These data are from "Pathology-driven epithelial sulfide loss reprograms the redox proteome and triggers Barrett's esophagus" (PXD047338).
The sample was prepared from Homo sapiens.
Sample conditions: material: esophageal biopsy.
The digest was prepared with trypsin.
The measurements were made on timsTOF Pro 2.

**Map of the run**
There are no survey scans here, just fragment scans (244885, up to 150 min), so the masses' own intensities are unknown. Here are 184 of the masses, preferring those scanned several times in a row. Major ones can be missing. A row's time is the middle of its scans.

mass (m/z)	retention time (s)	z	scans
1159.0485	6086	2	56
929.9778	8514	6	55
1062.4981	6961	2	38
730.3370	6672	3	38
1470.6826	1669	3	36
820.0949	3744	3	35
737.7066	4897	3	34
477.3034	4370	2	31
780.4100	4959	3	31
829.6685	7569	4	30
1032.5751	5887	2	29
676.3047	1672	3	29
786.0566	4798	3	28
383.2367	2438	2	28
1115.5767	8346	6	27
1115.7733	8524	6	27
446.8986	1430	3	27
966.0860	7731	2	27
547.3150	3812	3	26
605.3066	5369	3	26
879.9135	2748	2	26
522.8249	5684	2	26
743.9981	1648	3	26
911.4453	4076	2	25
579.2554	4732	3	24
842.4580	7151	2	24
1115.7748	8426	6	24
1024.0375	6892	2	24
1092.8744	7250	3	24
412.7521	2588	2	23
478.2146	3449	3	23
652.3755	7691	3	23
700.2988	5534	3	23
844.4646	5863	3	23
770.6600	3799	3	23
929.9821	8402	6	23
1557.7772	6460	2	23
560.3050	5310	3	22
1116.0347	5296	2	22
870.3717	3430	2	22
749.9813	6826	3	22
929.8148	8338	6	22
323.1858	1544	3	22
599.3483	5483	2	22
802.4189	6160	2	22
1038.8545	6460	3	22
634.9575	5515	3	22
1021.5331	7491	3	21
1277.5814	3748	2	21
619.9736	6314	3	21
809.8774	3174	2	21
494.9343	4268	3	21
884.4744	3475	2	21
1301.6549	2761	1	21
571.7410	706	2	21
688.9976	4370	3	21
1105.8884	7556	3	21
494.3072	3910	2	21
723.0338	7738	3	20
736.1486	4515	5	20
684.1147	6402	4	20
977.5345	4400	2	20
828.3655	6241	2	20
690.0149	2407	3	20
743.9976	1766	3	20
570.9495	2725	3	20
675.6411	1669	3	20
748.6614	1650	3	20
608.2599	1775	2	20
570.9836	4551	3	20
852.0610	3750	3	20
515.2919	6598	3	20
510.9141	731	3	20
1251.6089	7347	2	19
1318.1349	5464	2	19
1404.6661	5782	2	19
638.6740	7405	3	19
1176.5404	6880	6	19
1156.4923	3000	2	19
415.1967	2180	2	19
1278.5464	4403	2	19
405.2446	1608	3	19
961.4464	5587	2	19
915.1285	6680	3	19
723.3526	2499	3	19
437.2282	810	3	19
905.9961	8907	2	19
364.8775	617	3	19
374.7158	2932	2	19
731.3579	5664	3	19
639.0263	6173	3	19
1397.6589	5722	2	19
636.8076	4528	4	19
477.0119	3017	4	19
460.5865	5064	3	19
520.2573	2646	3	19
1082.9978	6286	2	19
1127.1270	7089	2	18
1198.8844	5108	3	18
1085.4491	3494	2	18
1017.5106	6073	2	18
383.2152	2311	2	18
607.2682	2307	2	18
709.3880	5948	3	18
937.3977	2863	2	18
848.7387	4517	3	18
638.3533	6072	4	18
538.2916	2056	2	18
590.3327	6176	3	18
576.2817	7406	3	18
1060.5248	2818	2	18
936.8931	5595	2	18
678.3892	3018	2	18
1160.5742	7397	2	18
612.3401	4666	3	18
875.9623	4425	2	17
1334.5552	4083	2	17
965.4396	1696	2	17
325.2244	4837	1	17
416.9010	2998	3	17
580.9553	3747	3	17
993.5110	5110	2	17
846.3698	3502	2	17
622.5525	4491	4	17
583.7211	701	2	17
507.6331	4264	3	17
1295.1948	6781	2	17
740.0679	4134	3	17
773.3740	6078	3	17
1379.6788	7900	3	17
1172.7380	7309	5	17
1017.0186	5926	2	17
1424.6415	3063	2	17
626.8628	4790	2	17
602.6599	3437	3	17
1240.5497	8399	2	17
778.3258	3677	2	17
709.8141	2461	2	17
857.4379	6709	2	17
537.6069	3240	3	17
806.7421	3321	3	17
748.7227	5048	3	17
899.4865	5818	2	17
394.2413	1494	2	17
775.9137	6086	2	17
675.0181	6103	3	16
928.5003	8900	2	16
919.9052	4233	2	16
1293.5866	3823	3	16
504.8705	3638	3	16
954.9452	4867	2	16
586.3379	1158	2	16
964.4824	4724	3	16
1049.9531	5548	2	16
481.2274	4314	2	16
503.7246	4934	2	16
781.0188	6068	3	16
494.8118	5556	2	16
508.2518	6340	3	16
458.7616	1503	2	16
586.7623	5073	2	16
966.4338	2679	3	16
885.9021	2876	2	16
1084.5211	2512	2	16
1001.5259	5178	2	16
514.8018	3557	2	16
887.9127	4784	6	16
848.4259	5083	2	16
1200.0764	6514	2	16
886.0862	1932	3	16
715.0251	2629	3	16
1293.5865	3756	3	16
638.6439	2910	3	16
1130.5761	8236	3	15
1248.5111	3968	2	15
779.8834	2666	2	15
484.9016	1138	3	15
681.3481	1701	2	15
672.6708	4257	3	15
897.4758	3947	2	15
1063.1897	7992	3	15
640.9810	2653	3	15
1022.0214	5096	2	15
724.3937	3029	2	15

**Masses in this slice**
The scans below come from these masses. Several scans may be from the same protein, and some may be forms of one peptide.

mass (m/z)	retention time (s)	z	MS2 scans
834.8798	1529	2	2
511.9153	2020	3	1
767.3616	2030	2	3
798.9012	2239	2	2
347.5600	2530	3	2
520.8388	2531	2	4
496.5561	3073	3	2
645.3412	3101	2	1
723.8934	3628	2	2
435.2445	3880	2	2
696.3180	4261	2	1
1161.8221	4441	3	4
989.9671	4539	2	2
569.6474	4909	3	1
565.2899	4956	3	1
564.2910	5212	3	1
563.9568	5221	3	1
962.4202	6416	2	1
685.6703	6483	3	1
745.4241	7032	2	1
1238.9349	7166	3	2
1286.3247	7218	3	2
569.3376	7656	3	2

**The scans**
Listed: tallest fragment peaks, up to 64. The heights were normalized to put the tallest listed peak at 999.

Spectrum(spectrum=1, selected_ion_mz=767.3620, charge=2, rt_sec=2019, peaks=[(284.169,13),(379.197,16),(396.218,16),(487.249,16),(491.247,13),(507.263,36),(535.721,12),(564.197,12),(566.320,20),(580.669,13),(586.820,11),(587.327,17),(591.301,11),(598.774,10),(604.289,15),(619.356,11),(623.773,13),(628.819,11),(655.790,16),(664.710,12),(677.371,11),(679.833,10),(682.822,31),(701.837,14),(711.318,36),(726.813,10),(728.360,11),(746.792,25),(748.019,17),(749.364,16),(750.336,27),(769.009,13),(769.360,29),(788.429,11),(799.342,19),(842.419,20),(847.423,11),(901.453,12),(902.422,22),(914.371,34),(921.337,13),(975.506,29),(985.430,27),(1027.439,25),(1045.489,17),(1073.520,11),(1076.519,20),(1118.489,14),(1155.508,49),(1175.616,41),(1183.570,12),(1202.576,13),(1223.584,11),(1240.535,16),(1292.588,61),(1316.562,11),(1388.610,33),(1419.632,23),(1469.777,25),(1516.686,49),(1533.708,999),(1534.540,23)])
Possible identities:
* LGAHQLDSYSEDAK | very likely
Assignments: 507.263 b5, 799.342 y7, 914.371 y8, 1027.439 y9, 1155.508 y10, 1292.588 y11, 1316.562 b12, 1533.708 precursor

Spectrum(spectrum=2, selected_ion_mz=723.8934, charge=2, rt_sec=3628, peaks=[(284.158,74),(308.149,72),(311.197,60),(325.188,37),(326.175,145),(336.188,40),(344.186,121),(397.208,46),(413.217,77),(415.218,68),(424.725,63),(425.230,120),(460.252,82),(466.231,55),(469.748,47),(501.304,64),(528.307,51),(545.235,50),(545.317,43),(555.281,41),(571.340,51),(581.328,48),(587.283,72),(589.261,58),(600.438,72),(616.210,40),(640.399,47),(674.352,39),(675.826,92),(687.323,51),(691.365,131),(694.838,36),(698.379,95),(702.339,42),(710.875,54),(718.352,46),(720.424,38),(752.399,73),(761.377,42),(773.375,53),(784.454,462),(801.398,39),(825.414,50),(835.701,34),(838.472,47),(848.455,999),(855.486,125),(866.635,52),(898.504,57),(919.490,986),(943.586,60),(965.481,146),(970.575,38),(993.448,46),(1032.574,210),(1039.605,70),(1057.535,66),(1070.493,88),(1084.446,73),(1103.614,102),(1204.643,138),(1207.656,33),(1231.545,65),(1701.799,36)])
Possible identities:
* EITALAPSTM[Oxidation]K[Formyl]IK | long shot
* EITALAPSTM[Oxidation]KIK[Formyl] | long shot
Same sequence; the site is what is uncertain.
Assignments (best match): 326.175 b3-H2O, 344.186 b3, 397.208 b4-H2O, 415.218 b4, 424.725 y7²⁺, 460.252 y8²⁺, 528.307 b5, 581.328 b6-H2O, 589.261 internal PSTM[Oxidation]K[Formyl], 784.454 y7-CH4SO, 848.455 y7, 919.490 y8, 1032.574 y9, 1103.614 y10, 1204.643 y11

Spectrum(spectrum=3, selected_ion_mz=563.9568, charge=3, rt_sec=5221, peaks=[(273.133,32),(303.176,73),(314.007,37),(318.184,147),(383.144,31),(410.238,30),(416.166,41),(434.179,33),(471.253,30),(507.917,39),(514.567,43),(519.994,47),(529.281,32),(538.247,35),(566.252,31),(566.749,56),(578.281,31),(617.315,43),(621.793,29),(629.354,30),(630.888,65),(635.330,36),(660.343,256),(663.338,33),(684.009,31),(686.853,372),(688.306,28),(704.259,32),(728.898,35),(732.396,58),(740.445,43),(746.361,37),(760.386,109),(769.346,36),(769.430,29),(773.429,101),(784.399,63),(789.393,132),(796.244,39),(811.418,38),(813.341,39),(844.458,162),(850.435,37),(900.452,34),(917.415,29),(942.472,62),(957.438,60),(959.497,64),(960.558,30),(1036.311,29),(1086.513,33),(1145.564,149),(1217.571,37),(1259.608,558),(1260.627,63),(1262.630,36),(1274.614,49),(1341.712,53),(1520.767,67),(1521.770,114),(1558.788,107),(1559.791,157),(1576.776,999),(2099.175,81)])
Possible identities:
* LGFINWDAINKDQR | near certain
Assignments: 303.176 y2, 318.184 b3, 471.253 y8-H2O²⁺, 529.281 y4-NH3, 621.793 y10-NH3²⁺, 660.343 y5, 686.853 y11²⁺, 760.386 y12²⁺, 773.429 y6, 844.458 y7, 942.472 y8-NH3, 959.497 y8, 1145.564 y9, 1259.608 y10, 1558.788 y13-H2O, 1559.791 y13-NH3, 1576.776 y13

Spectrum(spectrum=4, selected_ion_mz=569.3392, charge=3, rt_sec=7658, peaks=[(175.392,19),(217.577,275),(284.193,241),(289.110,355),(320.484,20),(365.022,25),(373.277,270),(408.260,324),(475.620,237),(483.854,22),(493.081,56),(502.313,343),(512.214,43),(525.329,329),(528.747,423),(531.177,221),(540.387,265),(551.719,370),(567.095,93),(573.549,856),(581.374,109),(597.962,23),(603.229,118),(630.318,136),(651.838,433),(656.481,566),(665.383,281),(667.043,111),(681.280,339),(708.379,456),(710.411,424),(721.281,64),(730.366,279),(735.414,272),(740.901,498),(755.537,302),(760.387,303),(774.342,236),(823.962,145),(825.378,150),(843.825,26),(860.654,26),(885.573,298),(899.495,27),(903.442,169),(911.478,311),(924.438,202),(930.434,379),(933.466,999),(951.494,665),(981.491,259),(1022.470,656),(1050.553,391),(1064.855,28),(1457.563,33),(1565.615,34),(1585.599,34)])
Possible identities:
* [Acetyl]-DLRLTYFVIVAILK | toss-up
* [Acetyl]-DLRLTYVFIVAILK | long shot
Two adjacent residues could be the other way round.
Assignments (best match): 373.277 y3, 656.481 y6, 755.537 y7, 885.573 y8-NH3, 933.466 b7-H2O, 951.494 b7, 1050.553 b8

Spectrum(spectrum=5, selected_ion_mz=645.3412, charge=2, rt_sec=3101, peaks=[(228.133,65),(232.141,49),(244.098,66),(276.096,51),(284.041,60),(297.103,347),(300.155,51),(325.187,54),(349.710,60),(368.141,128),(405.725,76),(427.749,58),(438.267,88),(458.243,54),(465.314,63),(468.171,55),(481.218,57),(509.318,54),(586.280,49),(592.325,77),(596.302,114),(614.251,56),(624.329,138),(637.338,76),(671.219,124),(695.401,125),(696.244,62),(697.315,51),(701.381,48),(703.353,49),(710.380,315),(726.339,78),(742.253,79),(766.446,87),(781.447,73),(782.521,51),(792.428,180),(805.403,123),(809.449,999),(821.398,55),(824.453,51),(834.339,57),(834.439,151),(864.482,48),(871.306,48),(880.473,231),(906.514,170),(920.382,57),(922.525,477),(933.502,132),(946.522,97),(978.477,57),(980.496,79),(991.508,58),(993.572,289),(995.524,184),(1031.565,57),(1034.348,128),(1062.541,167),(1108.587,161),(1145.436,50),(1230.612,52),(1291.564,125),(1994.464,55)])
Possible identities:
* INEKPQVIADY | near certain
Assignments: 228.133 b2, 297.103 y2, 300.155 internal IAD, 325.187 internal PQV, 368.141 y3, 438.267 internal PQVI, 458.243 y8-H2O²⁺, 481.218 y4, 624.329 internal PQVIAD, 710.380 b6, 781.447 a7, 792.428 b7-NH3, 805.403 y7, 809.449 b7, 922.525 b8, 933.502 y8, 993.572 b9, 1062.541 y9, 1108.587 b10

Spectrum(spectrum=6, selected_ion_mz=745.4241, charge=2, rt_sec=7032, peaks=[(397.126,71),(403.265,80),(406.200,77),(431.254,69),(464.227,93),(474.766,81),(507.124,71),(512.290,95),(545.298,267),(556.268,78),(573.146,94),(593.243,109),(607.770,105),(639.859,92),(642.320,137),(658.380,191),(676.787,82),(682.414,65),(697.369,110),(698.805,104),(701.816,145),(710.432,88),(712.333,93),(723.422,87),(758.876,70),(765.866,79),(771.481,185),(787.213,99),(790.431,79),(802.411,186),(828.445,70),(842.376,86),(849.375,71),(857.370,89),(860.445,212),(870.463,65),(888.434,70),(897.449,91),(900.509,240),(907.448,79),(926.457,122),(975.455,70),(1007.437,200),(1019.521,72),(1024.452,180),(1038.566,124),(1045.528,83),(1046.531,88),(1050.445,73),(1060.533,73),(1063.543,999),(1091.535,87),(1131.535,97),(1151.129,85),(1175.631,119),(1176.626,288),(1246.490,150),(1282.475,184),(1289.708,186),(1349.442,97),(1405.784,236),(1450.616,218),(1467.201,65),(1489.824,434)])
Possible identities:
* TVLIM[Dioxidation]ELINNVAK | very likely
Assignments: 431.254 y4, 545.298 y5, 658.380 y6, 771.481 y7, 900.509 y8, 1045.528 y9-H2O, 1046.531 y9-NH3, 1063.543 y9, 1176.626 y10, 1289.708 y11, 1489.824 precursor

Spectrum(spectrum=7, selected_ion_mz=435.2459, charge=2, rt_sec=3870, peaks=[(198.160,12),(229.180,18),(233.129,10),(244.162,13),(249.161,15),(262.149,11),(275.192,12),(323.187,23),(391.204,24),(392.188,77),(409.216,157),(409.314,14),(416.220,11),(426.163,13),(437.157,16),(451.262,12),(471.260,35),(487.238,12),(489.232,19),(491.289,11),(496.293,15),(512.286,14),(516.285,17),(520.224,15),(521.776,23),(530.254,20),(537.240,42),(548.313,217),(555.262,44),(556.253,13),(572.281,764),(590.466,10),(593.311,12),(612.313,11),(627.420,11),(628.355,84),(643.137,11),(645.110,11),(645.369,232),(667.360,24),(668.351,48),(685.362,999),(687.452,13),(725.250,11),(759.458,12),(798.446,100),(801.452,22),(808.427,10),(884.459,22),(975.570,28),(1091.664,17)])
Possible identities:
* ALLYFSR | near certain
Assignments: 262.149 y2, 391.204 y3-H2O, 392.188 y3-NH3, 409.216 y3, 572.281 y4, 685.362 y5, 798.446 y6

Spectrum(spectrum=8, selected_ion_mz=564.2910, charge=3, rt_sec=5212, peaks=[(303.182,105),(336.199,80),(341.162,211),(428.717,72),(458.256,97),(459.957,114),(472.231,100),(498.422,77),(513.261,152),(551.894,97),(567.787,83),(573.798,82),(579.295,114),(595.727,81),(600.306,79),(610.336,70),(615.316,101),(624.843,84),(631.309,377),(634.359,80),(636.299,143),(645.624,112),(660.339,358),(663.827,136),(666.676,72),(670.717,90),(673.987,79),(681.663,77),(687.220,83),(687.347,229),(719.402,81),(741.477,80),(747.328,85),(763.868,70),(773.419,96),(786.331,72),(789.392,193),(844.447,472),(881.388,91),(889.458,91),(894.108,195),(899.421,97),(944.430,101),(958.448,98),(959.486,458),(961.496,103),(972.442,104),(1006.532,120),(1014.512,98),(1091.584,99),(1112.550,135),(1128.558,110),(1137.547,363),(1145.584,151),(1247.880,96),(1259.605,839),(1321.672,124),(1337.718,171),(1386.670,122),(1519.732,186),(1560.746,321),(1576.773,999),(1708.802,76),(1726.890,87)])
Relative to scan 3, the neutral mass is about 1.00 Da heavier. The peaks in common include that scan's y2, y5, y6, y7 and y8. Shifted by that mass, divided by the ion's charge: that scan's y11²⁺ to 687.347.
Possible identities:
* LGFIN[Deamidated]WDAINKDQR | very likely
Assignments: 303.182 y2, 660.339 y5, 687.347 y11²⁺, 773.419 y6, 789.392 y13²⁺, 844.447 y7, 959.486 y8, 1014.512 b9-NH3, 1128.558 b10-NH3, 1145.584 b10, 1560.746 y13-NH3

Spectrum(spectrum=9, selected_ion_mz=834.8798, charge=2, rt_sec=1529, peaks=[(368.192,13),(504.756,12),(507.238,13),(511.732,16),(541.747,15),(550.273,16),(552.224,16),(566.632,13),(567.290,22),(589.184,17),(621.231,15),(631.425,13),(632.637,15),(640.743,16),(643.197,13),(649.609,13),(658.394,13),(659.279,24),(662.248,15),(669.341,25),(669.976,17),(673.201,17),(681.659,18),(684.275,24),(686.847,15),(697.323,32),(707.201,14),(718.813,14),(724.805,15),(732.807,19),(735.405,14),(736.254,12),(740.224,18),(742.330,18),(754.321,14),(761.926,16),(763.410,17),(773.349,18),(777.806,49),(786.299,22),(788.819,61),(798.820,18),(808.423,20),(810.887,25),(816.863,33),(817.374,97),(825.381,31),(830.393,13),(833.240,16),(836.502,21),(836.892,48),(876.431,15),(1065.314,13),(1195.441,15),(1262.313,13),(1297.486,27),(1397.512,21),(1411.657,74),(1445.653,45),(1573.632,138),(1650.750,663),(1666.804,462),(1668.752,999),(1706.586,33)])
Possible identities: unknown

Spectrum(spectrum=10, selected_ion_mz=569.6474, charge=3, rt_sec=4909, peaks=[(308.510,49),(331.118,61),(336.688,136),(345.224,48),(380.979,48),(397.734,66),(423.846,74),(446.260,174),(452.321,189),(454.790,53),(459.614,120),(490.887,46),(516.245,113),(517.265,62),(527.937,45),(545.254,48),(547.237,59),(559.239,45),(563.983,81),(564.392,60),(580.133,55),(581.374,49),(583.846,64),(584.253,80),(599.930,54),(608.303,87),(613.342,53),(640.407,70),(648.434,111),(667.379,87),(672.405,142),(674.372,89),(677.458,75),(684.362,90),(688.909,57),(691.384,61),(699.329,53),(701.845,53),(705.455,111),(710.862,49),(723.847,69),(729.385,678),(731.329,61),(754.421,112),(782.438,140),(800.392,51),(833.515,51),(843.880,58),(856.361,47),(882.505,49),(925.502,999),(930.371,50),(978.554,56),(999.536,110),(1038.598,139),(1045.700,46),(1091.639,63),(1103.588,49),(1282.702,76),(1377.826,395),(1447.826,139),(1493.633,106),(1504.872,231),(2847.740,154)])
Possible identities:
* DSGAPIKIPVGPETLGR | near certain
Assignments: 336.688 y6²⁺, 345.224 y3, 452.321 internal PIKI, 563.983 precursor-NH3³⁺, 583.846 y11²⁺, 688.909 y13²⁺, 729.385 y7, 782.438 b8, 925.502 y9, 978.554 b10, 1038.598 y10, 1504.872 y15

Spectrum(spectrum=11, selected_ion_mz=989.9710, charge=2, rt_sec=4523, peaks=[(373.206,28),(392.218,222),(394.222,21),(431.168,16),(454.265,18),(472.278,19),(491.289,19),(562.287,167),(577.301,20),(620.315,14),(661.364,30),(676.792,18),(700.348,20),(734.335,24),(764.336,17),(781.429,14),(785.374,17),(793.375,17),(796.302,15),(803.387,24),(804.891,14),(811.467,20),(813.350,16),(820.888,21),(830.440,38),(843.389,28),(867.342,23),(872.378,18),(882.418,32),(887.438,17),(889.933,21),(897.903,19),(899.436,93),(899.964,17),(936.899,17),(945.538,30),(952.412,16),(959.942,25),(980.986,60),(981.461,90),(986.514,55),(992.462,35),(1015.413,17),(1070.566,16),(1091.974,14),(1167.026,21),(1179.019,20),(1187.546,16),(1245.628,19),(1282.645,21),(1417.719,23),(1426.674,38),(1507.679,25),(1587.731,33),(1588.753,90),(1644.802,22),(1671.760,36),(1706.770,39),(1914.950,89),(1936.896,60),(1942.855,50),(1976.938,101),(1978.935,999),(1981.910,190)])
Possible identities:
* TTGIVM[Oxidation]DSGDGVTHTVPIY | very likely
Assignments: 373.206 b4, 392.218 y3, 454.265 b5-H2O, 472.278 b5, 491.289 y4, 734.335 b7, 785.374 b16-H2O²⁺, 830.440 y7, 899.436 b18²⁺, 980.986 precursor-H2O²⁺, 981.461 precursor-NH3²⁺, 986.514 y9, 1245.628 y12, 1507.679 y14, 1587.731 b16, 1588.753 y15-H2O, 1978.935 precursor

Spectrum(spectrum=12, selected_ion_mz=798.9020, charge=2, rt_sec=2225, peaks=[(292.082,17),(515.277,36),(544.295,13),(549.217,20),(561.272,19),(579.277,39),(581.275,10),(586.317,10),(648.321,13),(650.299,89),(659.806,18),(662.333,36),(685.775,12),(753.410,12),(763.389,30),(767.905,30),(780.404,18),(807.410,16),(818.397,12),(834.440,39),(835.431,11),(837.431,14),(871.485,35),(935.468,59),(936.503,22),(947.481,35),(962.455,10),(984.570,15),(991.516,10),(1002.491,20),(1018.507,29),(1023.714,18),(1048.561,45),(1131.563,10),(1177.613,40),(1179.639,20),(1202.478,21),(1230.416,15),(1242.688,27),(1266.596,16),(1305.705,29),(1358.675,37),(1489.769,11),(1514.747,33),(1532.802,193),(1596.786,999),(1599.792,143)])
Possible identities:
* M[Dioxidation]QKEITALAPSTM[Oxidation]K | likely
* M[Dioxidation]QKEITALAP[Oxidation]STMK | long shot
Same sequence; the site is what is uncertain.
Assignments (best match): 515.277 y5-CH4SO, 561.272 y5-H2O, 579.277 y5, 586.317 y6-CH4SO, 763.389 y7, 834.440 y8, 871.485 y9-CH4SO, 935.468 y9, 947.481 b8, 984.570 y10-CH4SO, 1018.507 b9, 1048.561 y10, 1177.613 y11, 1305.705 y12, 1596.786 precursor

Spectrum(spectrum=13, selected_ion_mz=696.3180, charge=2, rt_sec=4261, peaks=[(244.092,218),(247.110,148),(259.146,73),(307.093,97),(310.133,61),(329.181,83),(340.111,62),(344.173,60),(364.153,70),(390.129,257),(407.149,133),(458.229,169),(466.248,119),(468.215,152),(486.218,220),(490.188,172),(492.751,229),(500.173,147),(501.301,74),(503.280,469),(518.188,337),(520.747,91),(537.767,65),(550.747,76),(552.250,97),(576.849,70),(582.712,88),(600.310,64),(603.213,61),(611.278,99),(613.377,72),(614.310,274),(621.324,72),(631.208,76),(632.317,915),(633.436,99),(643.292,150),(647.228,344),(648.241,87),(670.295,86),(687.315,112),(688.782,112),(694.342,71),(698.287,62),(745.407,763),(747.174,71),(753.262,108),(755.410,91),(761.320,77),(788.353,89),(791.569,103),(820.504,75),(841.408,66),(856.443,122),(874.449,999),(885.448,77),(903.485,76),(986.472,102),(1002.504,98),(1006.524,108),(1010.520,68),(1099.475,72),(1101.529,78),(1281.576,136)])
Possible identities:
* [Gln->pyro-Glu]-QYDQEIENLEK | near certain
Assignments: 244.092 internal DQ, 247.110 a2, 390.129 b3, 486.218 internal DQEI, 490.188 a4, 492.751 y8-H2O²⁺, 500.173 b4-H2O, 503.280 y4, 518.188 b4, 614.310 y5-H2O, 632.317 y5, 647.228 b5, 687.315 precursor-H2O²⁺, 745.407 y6, 856.443 y7-H2O, 874.449 y7, 1002.504 y8

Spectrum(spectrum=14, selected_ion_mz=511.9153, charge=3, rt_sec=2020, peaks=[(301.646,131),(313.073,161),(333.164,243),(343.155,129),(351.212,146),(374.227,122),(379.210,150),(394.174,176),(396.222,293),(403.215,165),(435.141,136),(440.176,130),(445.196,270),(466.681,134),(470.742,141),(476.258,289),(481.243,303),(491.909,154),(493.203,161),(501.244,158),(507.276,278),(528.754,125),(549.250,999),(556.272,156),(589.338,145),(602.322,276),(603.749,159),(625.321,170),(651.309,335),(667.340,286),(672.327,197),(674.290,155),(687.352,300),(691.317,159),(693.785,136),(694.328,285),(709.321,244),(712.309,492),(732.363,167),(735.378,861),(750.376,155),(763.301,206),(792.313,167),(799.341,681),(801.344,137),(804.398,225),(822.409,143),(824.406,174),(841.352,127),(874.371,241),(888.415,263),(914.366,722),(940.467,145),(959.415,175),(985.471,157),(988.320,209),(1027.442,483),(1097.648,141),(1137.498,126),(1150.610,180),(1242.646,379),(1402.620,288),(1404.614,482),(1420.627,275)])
The same neutral mass as scan 1, at another charge and at about the same time. Recurring here: scan 1's b5, y7, y8 and y9.
Possible identities:
* LGAHQLDSYSEDAK | very likely
Assignments: 351.212 a4, 379.210 b4, 445.196 y4-NH3, 507.276 b5, 549.250 y5, 712.309 y6, 735.378 b7, 799.341 y7, 804.398 b8-H2O, 822.409 b8, 914.366 y8, 985.471 b9, 1027.442 y9, 1137.498 y10-H2O, 1402.620 y13-H2O, 1420.627 y13

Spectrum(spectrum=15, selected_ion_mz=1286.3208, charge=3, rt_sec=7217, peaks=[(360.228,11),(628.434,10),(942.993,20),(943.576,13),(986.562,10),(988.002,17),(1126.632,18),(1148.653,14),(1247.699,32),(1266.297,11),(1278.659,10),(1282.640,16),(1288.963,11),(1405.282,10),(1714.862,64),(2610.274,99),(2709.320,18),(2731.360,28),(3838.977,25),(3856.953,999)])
Possible identities: no reliable match

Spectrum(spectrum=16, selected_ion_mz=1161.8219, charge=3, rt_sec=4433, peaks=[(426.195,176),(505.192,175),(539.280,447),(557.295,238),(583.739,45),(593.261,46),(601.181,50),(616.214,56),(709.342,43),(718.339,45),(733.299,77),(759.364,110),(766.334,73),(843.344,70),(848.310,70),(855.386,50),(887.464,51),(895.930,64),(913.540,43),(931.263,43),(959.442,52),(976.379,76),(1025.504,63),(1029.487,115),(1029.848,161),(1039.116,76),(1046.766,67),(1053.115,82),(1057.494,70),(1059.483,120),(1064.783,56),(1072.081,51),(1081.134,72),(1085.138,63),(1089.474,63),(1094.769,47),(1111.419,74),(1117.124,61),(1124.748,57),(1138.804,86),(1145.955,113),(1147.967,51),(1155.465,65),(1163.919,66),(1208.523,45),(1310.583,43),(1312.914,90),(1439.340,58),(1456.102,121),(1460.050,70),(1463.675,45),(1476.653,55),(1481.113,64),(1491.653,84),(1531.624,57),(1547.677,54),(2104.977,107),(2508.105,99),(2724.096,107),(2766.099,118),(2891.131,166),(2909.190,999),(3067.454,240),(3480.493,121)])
Possible identities:
* DNLTLW[Dioxidation]TSDMQGDGEEQNKEALQDVEDENQ | long shot
* DNLTLWTSDM[Dioxidation]QGDGEEQNKEALQDVEDENQ | long shot
Same sequence; the site is what is uncertain.
Assignments (best match): 426.195 b4-H2O, 505.192 y4, 539.280 b5-H2O, 557.295 b5, 616.214 y5-H2O, 733.299 y6, 766.334 y13²⁺, 848.310 y7, 976.379 y8, 1089.474 y9, 1481.113 b26-H2O²⁺, 1547.677 b27²⁺, 2508.105 b22, 2909.190 y25-H2O

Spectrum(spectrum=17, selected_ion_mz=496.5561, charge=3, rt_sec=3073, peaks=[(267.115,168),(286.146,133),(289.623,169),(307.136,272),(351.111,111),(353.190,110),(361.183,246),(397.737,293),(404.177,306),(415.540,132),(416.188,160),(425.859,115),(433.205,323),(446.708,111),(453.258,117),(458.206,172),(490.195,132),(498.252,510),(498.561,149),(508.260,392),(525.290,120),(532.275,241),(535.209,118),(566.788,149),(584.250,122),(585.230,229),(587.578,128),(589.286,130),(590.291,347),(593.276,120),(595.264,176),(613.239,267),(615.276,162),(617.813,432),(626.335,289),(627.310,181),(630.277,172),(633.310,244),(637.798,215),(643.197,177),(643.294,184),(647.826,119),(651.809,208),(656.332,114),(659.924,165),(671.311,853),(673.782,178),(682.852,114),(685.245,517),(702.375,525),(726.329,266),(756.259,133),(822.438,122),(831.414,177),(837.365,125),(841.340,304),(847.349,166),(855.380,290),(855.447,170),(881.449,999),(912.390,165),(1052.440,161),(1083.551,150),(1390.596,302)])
Possible identities:
* VAGM[Oxidation]DVELTVEER, carrying an aluminium ion in place of three protons (+23.958 Da) at an undetermined site | toss-up
Assignments: 286.146 y2-H2O, 433.205 y3, 490.195 b5, 532.275 y4, 633.310 y5

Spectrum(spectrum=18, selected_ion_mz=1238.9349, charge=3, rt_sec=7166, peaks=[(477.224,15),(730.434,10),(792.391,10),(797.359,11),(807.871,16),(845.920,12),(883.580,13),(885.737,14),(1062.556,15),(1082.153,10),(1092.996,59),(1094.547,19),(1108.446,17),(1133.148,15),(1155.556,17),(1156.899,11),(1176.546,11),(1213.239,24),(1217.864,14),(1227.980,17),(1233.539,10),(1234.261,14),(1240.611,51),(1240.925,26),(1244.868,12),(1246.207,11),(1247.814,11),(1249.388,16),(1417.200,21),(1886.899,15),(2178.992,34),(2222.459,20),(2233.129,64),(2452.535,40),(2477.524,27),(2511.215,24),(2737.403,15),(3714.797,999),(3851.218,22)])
Possible identities:
* FTQAGSEVSALLGRIPSAVGYQPTLATDM[Oxidation]GTM[Oxidation]QER | toss-up
Assignments: 797.359 y14-NH3²⁺, 1092.996 y20²⁺, 2233.129 b22, 2511.215 y23, 2737.403 y25, 3714.797 precursor

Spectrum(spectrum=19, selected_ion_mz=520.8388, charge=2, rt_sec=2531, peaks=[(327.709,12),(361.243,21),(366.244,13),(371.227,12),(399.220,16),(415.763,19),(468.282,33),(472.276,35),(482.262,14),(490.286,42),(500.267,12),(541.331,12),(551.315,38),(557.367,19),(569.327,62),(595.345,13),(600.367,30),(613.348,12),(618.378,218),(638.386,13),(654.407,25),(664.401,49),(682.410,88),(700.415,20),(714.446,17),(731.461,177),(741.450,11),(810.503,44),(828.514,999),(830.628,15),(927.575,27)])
Possible identities:
* LVPLKETIK | near certain
Assignments: 361.243 y3, 371.227 internal LKE, 468.282 internal PLKE, 472.276 y4-H2O, 490.286 y4, 569.327 internal PLKET, 600.367 y5-H2O, 618.378 y5, 682.410 internal PLKETI, 731.461 y6, 810.503 y7-H2O, 828.514 y7, 927.575 y8

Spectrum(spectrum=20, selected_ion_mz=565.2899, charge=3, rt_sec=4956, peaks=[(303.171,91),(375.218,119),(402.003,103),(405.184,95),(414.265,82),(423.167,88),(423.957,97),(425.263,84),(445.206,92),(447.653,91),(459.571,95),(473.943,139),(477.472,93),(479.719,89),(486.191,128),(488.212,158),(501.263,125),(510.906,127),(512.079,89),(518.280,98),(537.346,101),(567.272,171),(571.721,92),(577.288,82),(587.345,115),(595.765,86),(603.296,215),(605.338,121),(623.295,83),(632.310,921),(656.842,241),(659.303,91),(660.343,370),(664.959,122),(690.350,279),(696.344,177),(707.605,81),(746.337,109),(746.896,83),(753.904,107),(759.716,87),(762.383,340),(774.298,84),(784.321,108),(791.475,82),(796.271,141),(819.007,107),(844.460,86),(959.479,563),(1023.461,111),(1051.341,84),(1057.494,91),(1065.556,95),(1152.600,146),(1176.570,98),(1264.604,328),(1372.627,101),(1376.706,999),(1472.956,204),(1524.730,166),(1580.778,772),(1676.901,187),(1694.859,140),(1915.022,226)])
Against scan 3, this peptide measures about 4.00 Da heavier. The peaks in common include that scan's y5, y7 and y8. Moved by the same mass, divided by the ion's charge: scan 3's y12²⁺ to 762.383, y13 to 1580.778.
Possible identities:
* LGFINW[Trp->Kynurenin]DAINKDQR | very likely
Assignments: 459.571 y11³⁺, 623.295 y10-H2O²⁺, 632.310 y10²⁺, 660.343 y5, 696.344 b12²⁺, 762.383 y12²⁺, 844.460 y7, 959.479 y8, 1376.706 y11, 1580.778 y13

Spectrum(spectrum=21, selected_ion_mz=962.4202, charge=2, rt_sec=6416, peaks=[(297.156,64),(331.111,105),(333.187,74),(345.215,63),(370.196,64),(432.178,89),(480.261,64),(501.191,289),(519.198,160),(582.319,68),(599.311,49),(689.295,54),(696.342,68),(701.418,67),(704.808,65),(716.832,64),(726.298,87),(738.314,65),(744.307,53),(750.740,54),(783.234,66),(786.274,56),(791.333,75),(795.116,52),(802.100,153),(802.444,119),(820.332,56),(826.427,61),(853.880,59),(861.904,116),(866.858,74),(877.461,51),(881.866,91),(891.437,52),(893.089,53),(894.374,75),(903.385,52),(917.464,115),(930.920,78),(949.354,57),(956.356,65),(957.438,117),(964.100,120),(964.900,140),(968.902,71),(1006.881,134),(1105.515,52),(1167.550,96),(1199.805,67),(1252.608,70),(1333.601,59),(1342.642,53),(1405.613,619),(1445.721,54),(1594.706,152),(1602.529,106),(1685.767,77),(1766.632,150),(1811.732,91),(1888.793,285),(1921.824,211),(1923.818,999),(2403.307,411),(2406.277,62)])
Possible identities:
* NSETSPGM[Oxidation]FNFDTFWK | very likely
Assignments: 333.187 y2, 432.178 b4, 480.261 y3, 501.191 b5-H2O, 519.198 b5, 696.342 y5, 738.314 y12-NH3²⁺, 949.354 b9-H2O, 957.438 y7, 1405.613 y11, 1923.818 precursor

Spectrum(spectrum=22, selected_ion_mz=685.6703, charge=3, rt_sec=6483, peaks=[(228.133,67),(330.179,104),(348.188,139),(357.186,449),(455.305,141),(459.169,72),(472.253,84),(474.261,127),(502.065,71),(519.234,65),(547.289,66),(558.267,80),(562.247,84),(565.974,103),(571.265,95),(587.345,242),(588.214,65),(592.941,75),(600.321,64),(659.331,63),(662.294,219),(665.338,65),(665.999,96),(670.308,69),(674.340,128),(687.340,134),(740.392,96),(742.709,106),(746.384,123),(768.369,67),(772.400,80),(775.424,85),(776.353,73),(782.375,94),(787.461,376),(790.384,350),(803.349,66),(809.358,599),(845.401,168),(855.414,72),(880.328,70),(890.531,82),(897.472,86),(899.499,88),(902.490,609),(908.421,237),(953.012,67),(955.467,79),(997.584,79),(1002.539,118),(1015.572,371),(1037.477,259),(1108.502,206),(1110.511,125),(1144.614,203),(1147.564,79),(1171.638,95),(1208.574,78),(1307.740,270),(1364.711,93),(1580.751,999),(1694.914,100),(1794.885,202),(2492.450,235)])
Possible identities:
* FLSQPFQVAEVFTGHM[Dioxidation]GK | long shot
Assignments: 330.179 b3-H2O, 348.188 b3, 472.253 internal PFQV, 519.234 y9²⁺, 662.294 y6, 790.384 y14²⁺, 809.358 y7, 845.401 y15-H2O²⁺, 908.421 y8, 1037.477 y9, 1108.502 y10, 1147.564 b10

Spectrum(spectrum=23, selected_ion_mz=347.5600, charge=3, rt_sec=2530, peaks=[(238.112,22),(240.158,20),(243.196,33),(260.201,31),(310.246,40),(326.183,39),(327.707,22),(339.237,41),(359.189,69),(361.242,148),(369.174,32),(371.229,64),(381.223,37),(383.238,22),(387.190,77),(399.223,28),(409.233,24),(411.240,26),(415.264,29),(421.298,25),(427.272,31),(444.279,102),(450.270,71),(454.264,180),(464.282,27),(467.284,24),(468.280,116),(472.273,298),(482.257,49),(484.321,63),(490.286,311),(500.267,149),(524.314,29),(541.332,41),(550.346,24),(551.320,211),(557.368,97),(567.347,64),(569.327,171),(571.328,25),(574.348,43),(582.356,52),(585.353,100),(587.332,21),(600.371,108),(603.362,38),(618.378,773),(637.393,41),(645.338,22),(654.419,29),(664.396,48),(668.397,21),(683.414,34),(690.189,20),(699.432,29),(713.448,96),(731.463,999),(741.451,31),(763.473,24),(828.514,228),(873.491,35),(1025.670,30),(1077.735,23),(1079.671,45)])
The same neutral mass as scan 19, in a different charge state and at about the same time. Recurring here: scan 19's y3, y4, y5, y6 and y7.
Possible identities:
* LVPLKETIK | near certain
Assignments: 339.237 internal PLK, 359.189 internal KET, 361.242 y3, 371.229 internal LKE, 468.280 internal PLKE, 472.273 y4-H2O, 490.286 y4, 569.327 internal PLKET, 600.371 y5-H2O, 618.378 y5, 713.448 y6-H2O, 731.463 y6, 763.473 b7-H2O, 828.514 y7

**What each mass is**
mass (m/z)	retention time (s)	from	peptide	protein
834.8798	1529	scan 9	no label	-
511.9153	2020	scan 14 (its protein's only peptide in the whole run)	LGAHQLDSYSEDAK	PRSS8 (rests on one peptide)
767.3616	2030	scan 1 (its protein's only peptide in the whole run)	LGAHQLDSYSEDAK	PRSS8 (rests on one peptide)
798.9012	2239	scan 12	M[Dioxidation]QKEITALAPSTM[Oxidation]K (site uncertain)	ACTG1 (or a close relative)
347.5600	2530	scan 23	LVPLKETIK	ATP5F1B
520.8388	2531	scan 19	LVPLKETIK	ATP5F1B
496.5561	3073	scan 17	VAGM[Oxidation]DVELTVEER and an aluminium ion in place of three protons (+23.958 Da), position not fixed by the fragments (only a guess)	YWHAE, if the peptide is right
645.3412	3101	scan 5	INEKPQVIADY	EDF1
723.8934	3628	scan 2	EITALAPSTM[Oxidation]K[Formyl]IK (only a guess)	ACTG1 (or a close relative), if the peptide is right
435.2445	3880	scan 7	ALLYFSR	DMKN
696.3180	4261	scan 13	[Gln->pyro-Glu]-QYDQEIENLEK	SLK
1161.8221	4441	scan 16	DNLTLW[Dioxidation]TSDMQGDGEEQNKEALQDVEDENQ (only a guess)	YWHAE, if the peptide is right
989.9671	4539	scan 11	TTGIVM[Oxidation]DSGDGVTHTVPIY	ACTG1 (or a close relative)
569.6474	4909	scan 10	DSGAPIKIPVGPETLGR	ATP5F1B
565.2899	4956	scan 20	LGFINW[Trp->Kynurenin]DAINKDQR	a variant or close relative of DMKN
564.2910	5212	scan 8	LGFIN[Deamidated]WDAINKDQR	a variant or close relative of DMKN
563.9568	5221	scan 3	LGFINWDAINKDQR	a variant or close relative of DMKN
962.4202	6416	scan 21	NSETSPGM[Oxidation]FNFDTFWK	DMKN
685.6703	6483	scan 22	FLSQPFQVAEVFTGHM[Dioxidation]GK (only a guess)	ATP5F1B, if the peptide is right
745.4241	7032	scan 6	TVLIM[Dioxidation]ELINNVAK	ATP5F1B
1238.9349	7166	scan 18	FTQAGSEVSALLGRIPSAVGYQPTLATDM[Oxidation]GTM[Oxidation]QER (uncertain)	ATP5F1B, if the peptide is right
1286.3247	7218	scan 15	no label	-
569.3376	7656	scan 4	[Acetyl]-DLRLTYFVIVAILK (only a guess)	-

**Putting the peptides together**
- Scans 3, 7, 8, 20 and 21: 3 peptides of Dermokine (DMKN, Q6E0U4) or of its close relatives.
- Scans 6, 10, 19 and 23: 3 peptides of ATP synthase F(1) complex subunit beta, mitochondrial (ATP5F1B, P06576). These scans cover residues 127-143, 213-225 and 481-489 of its 529 residues. Scans 18 and 22 may belong here too.
- Scans 11 and 12: 2 peptides of Actin, cytoplasmic 2 (ACTG1, P63261). These scans cover residues 148-166 and 313-326 of its 375 residues. Each could also come from a close relative. Scan 2 may belong here too.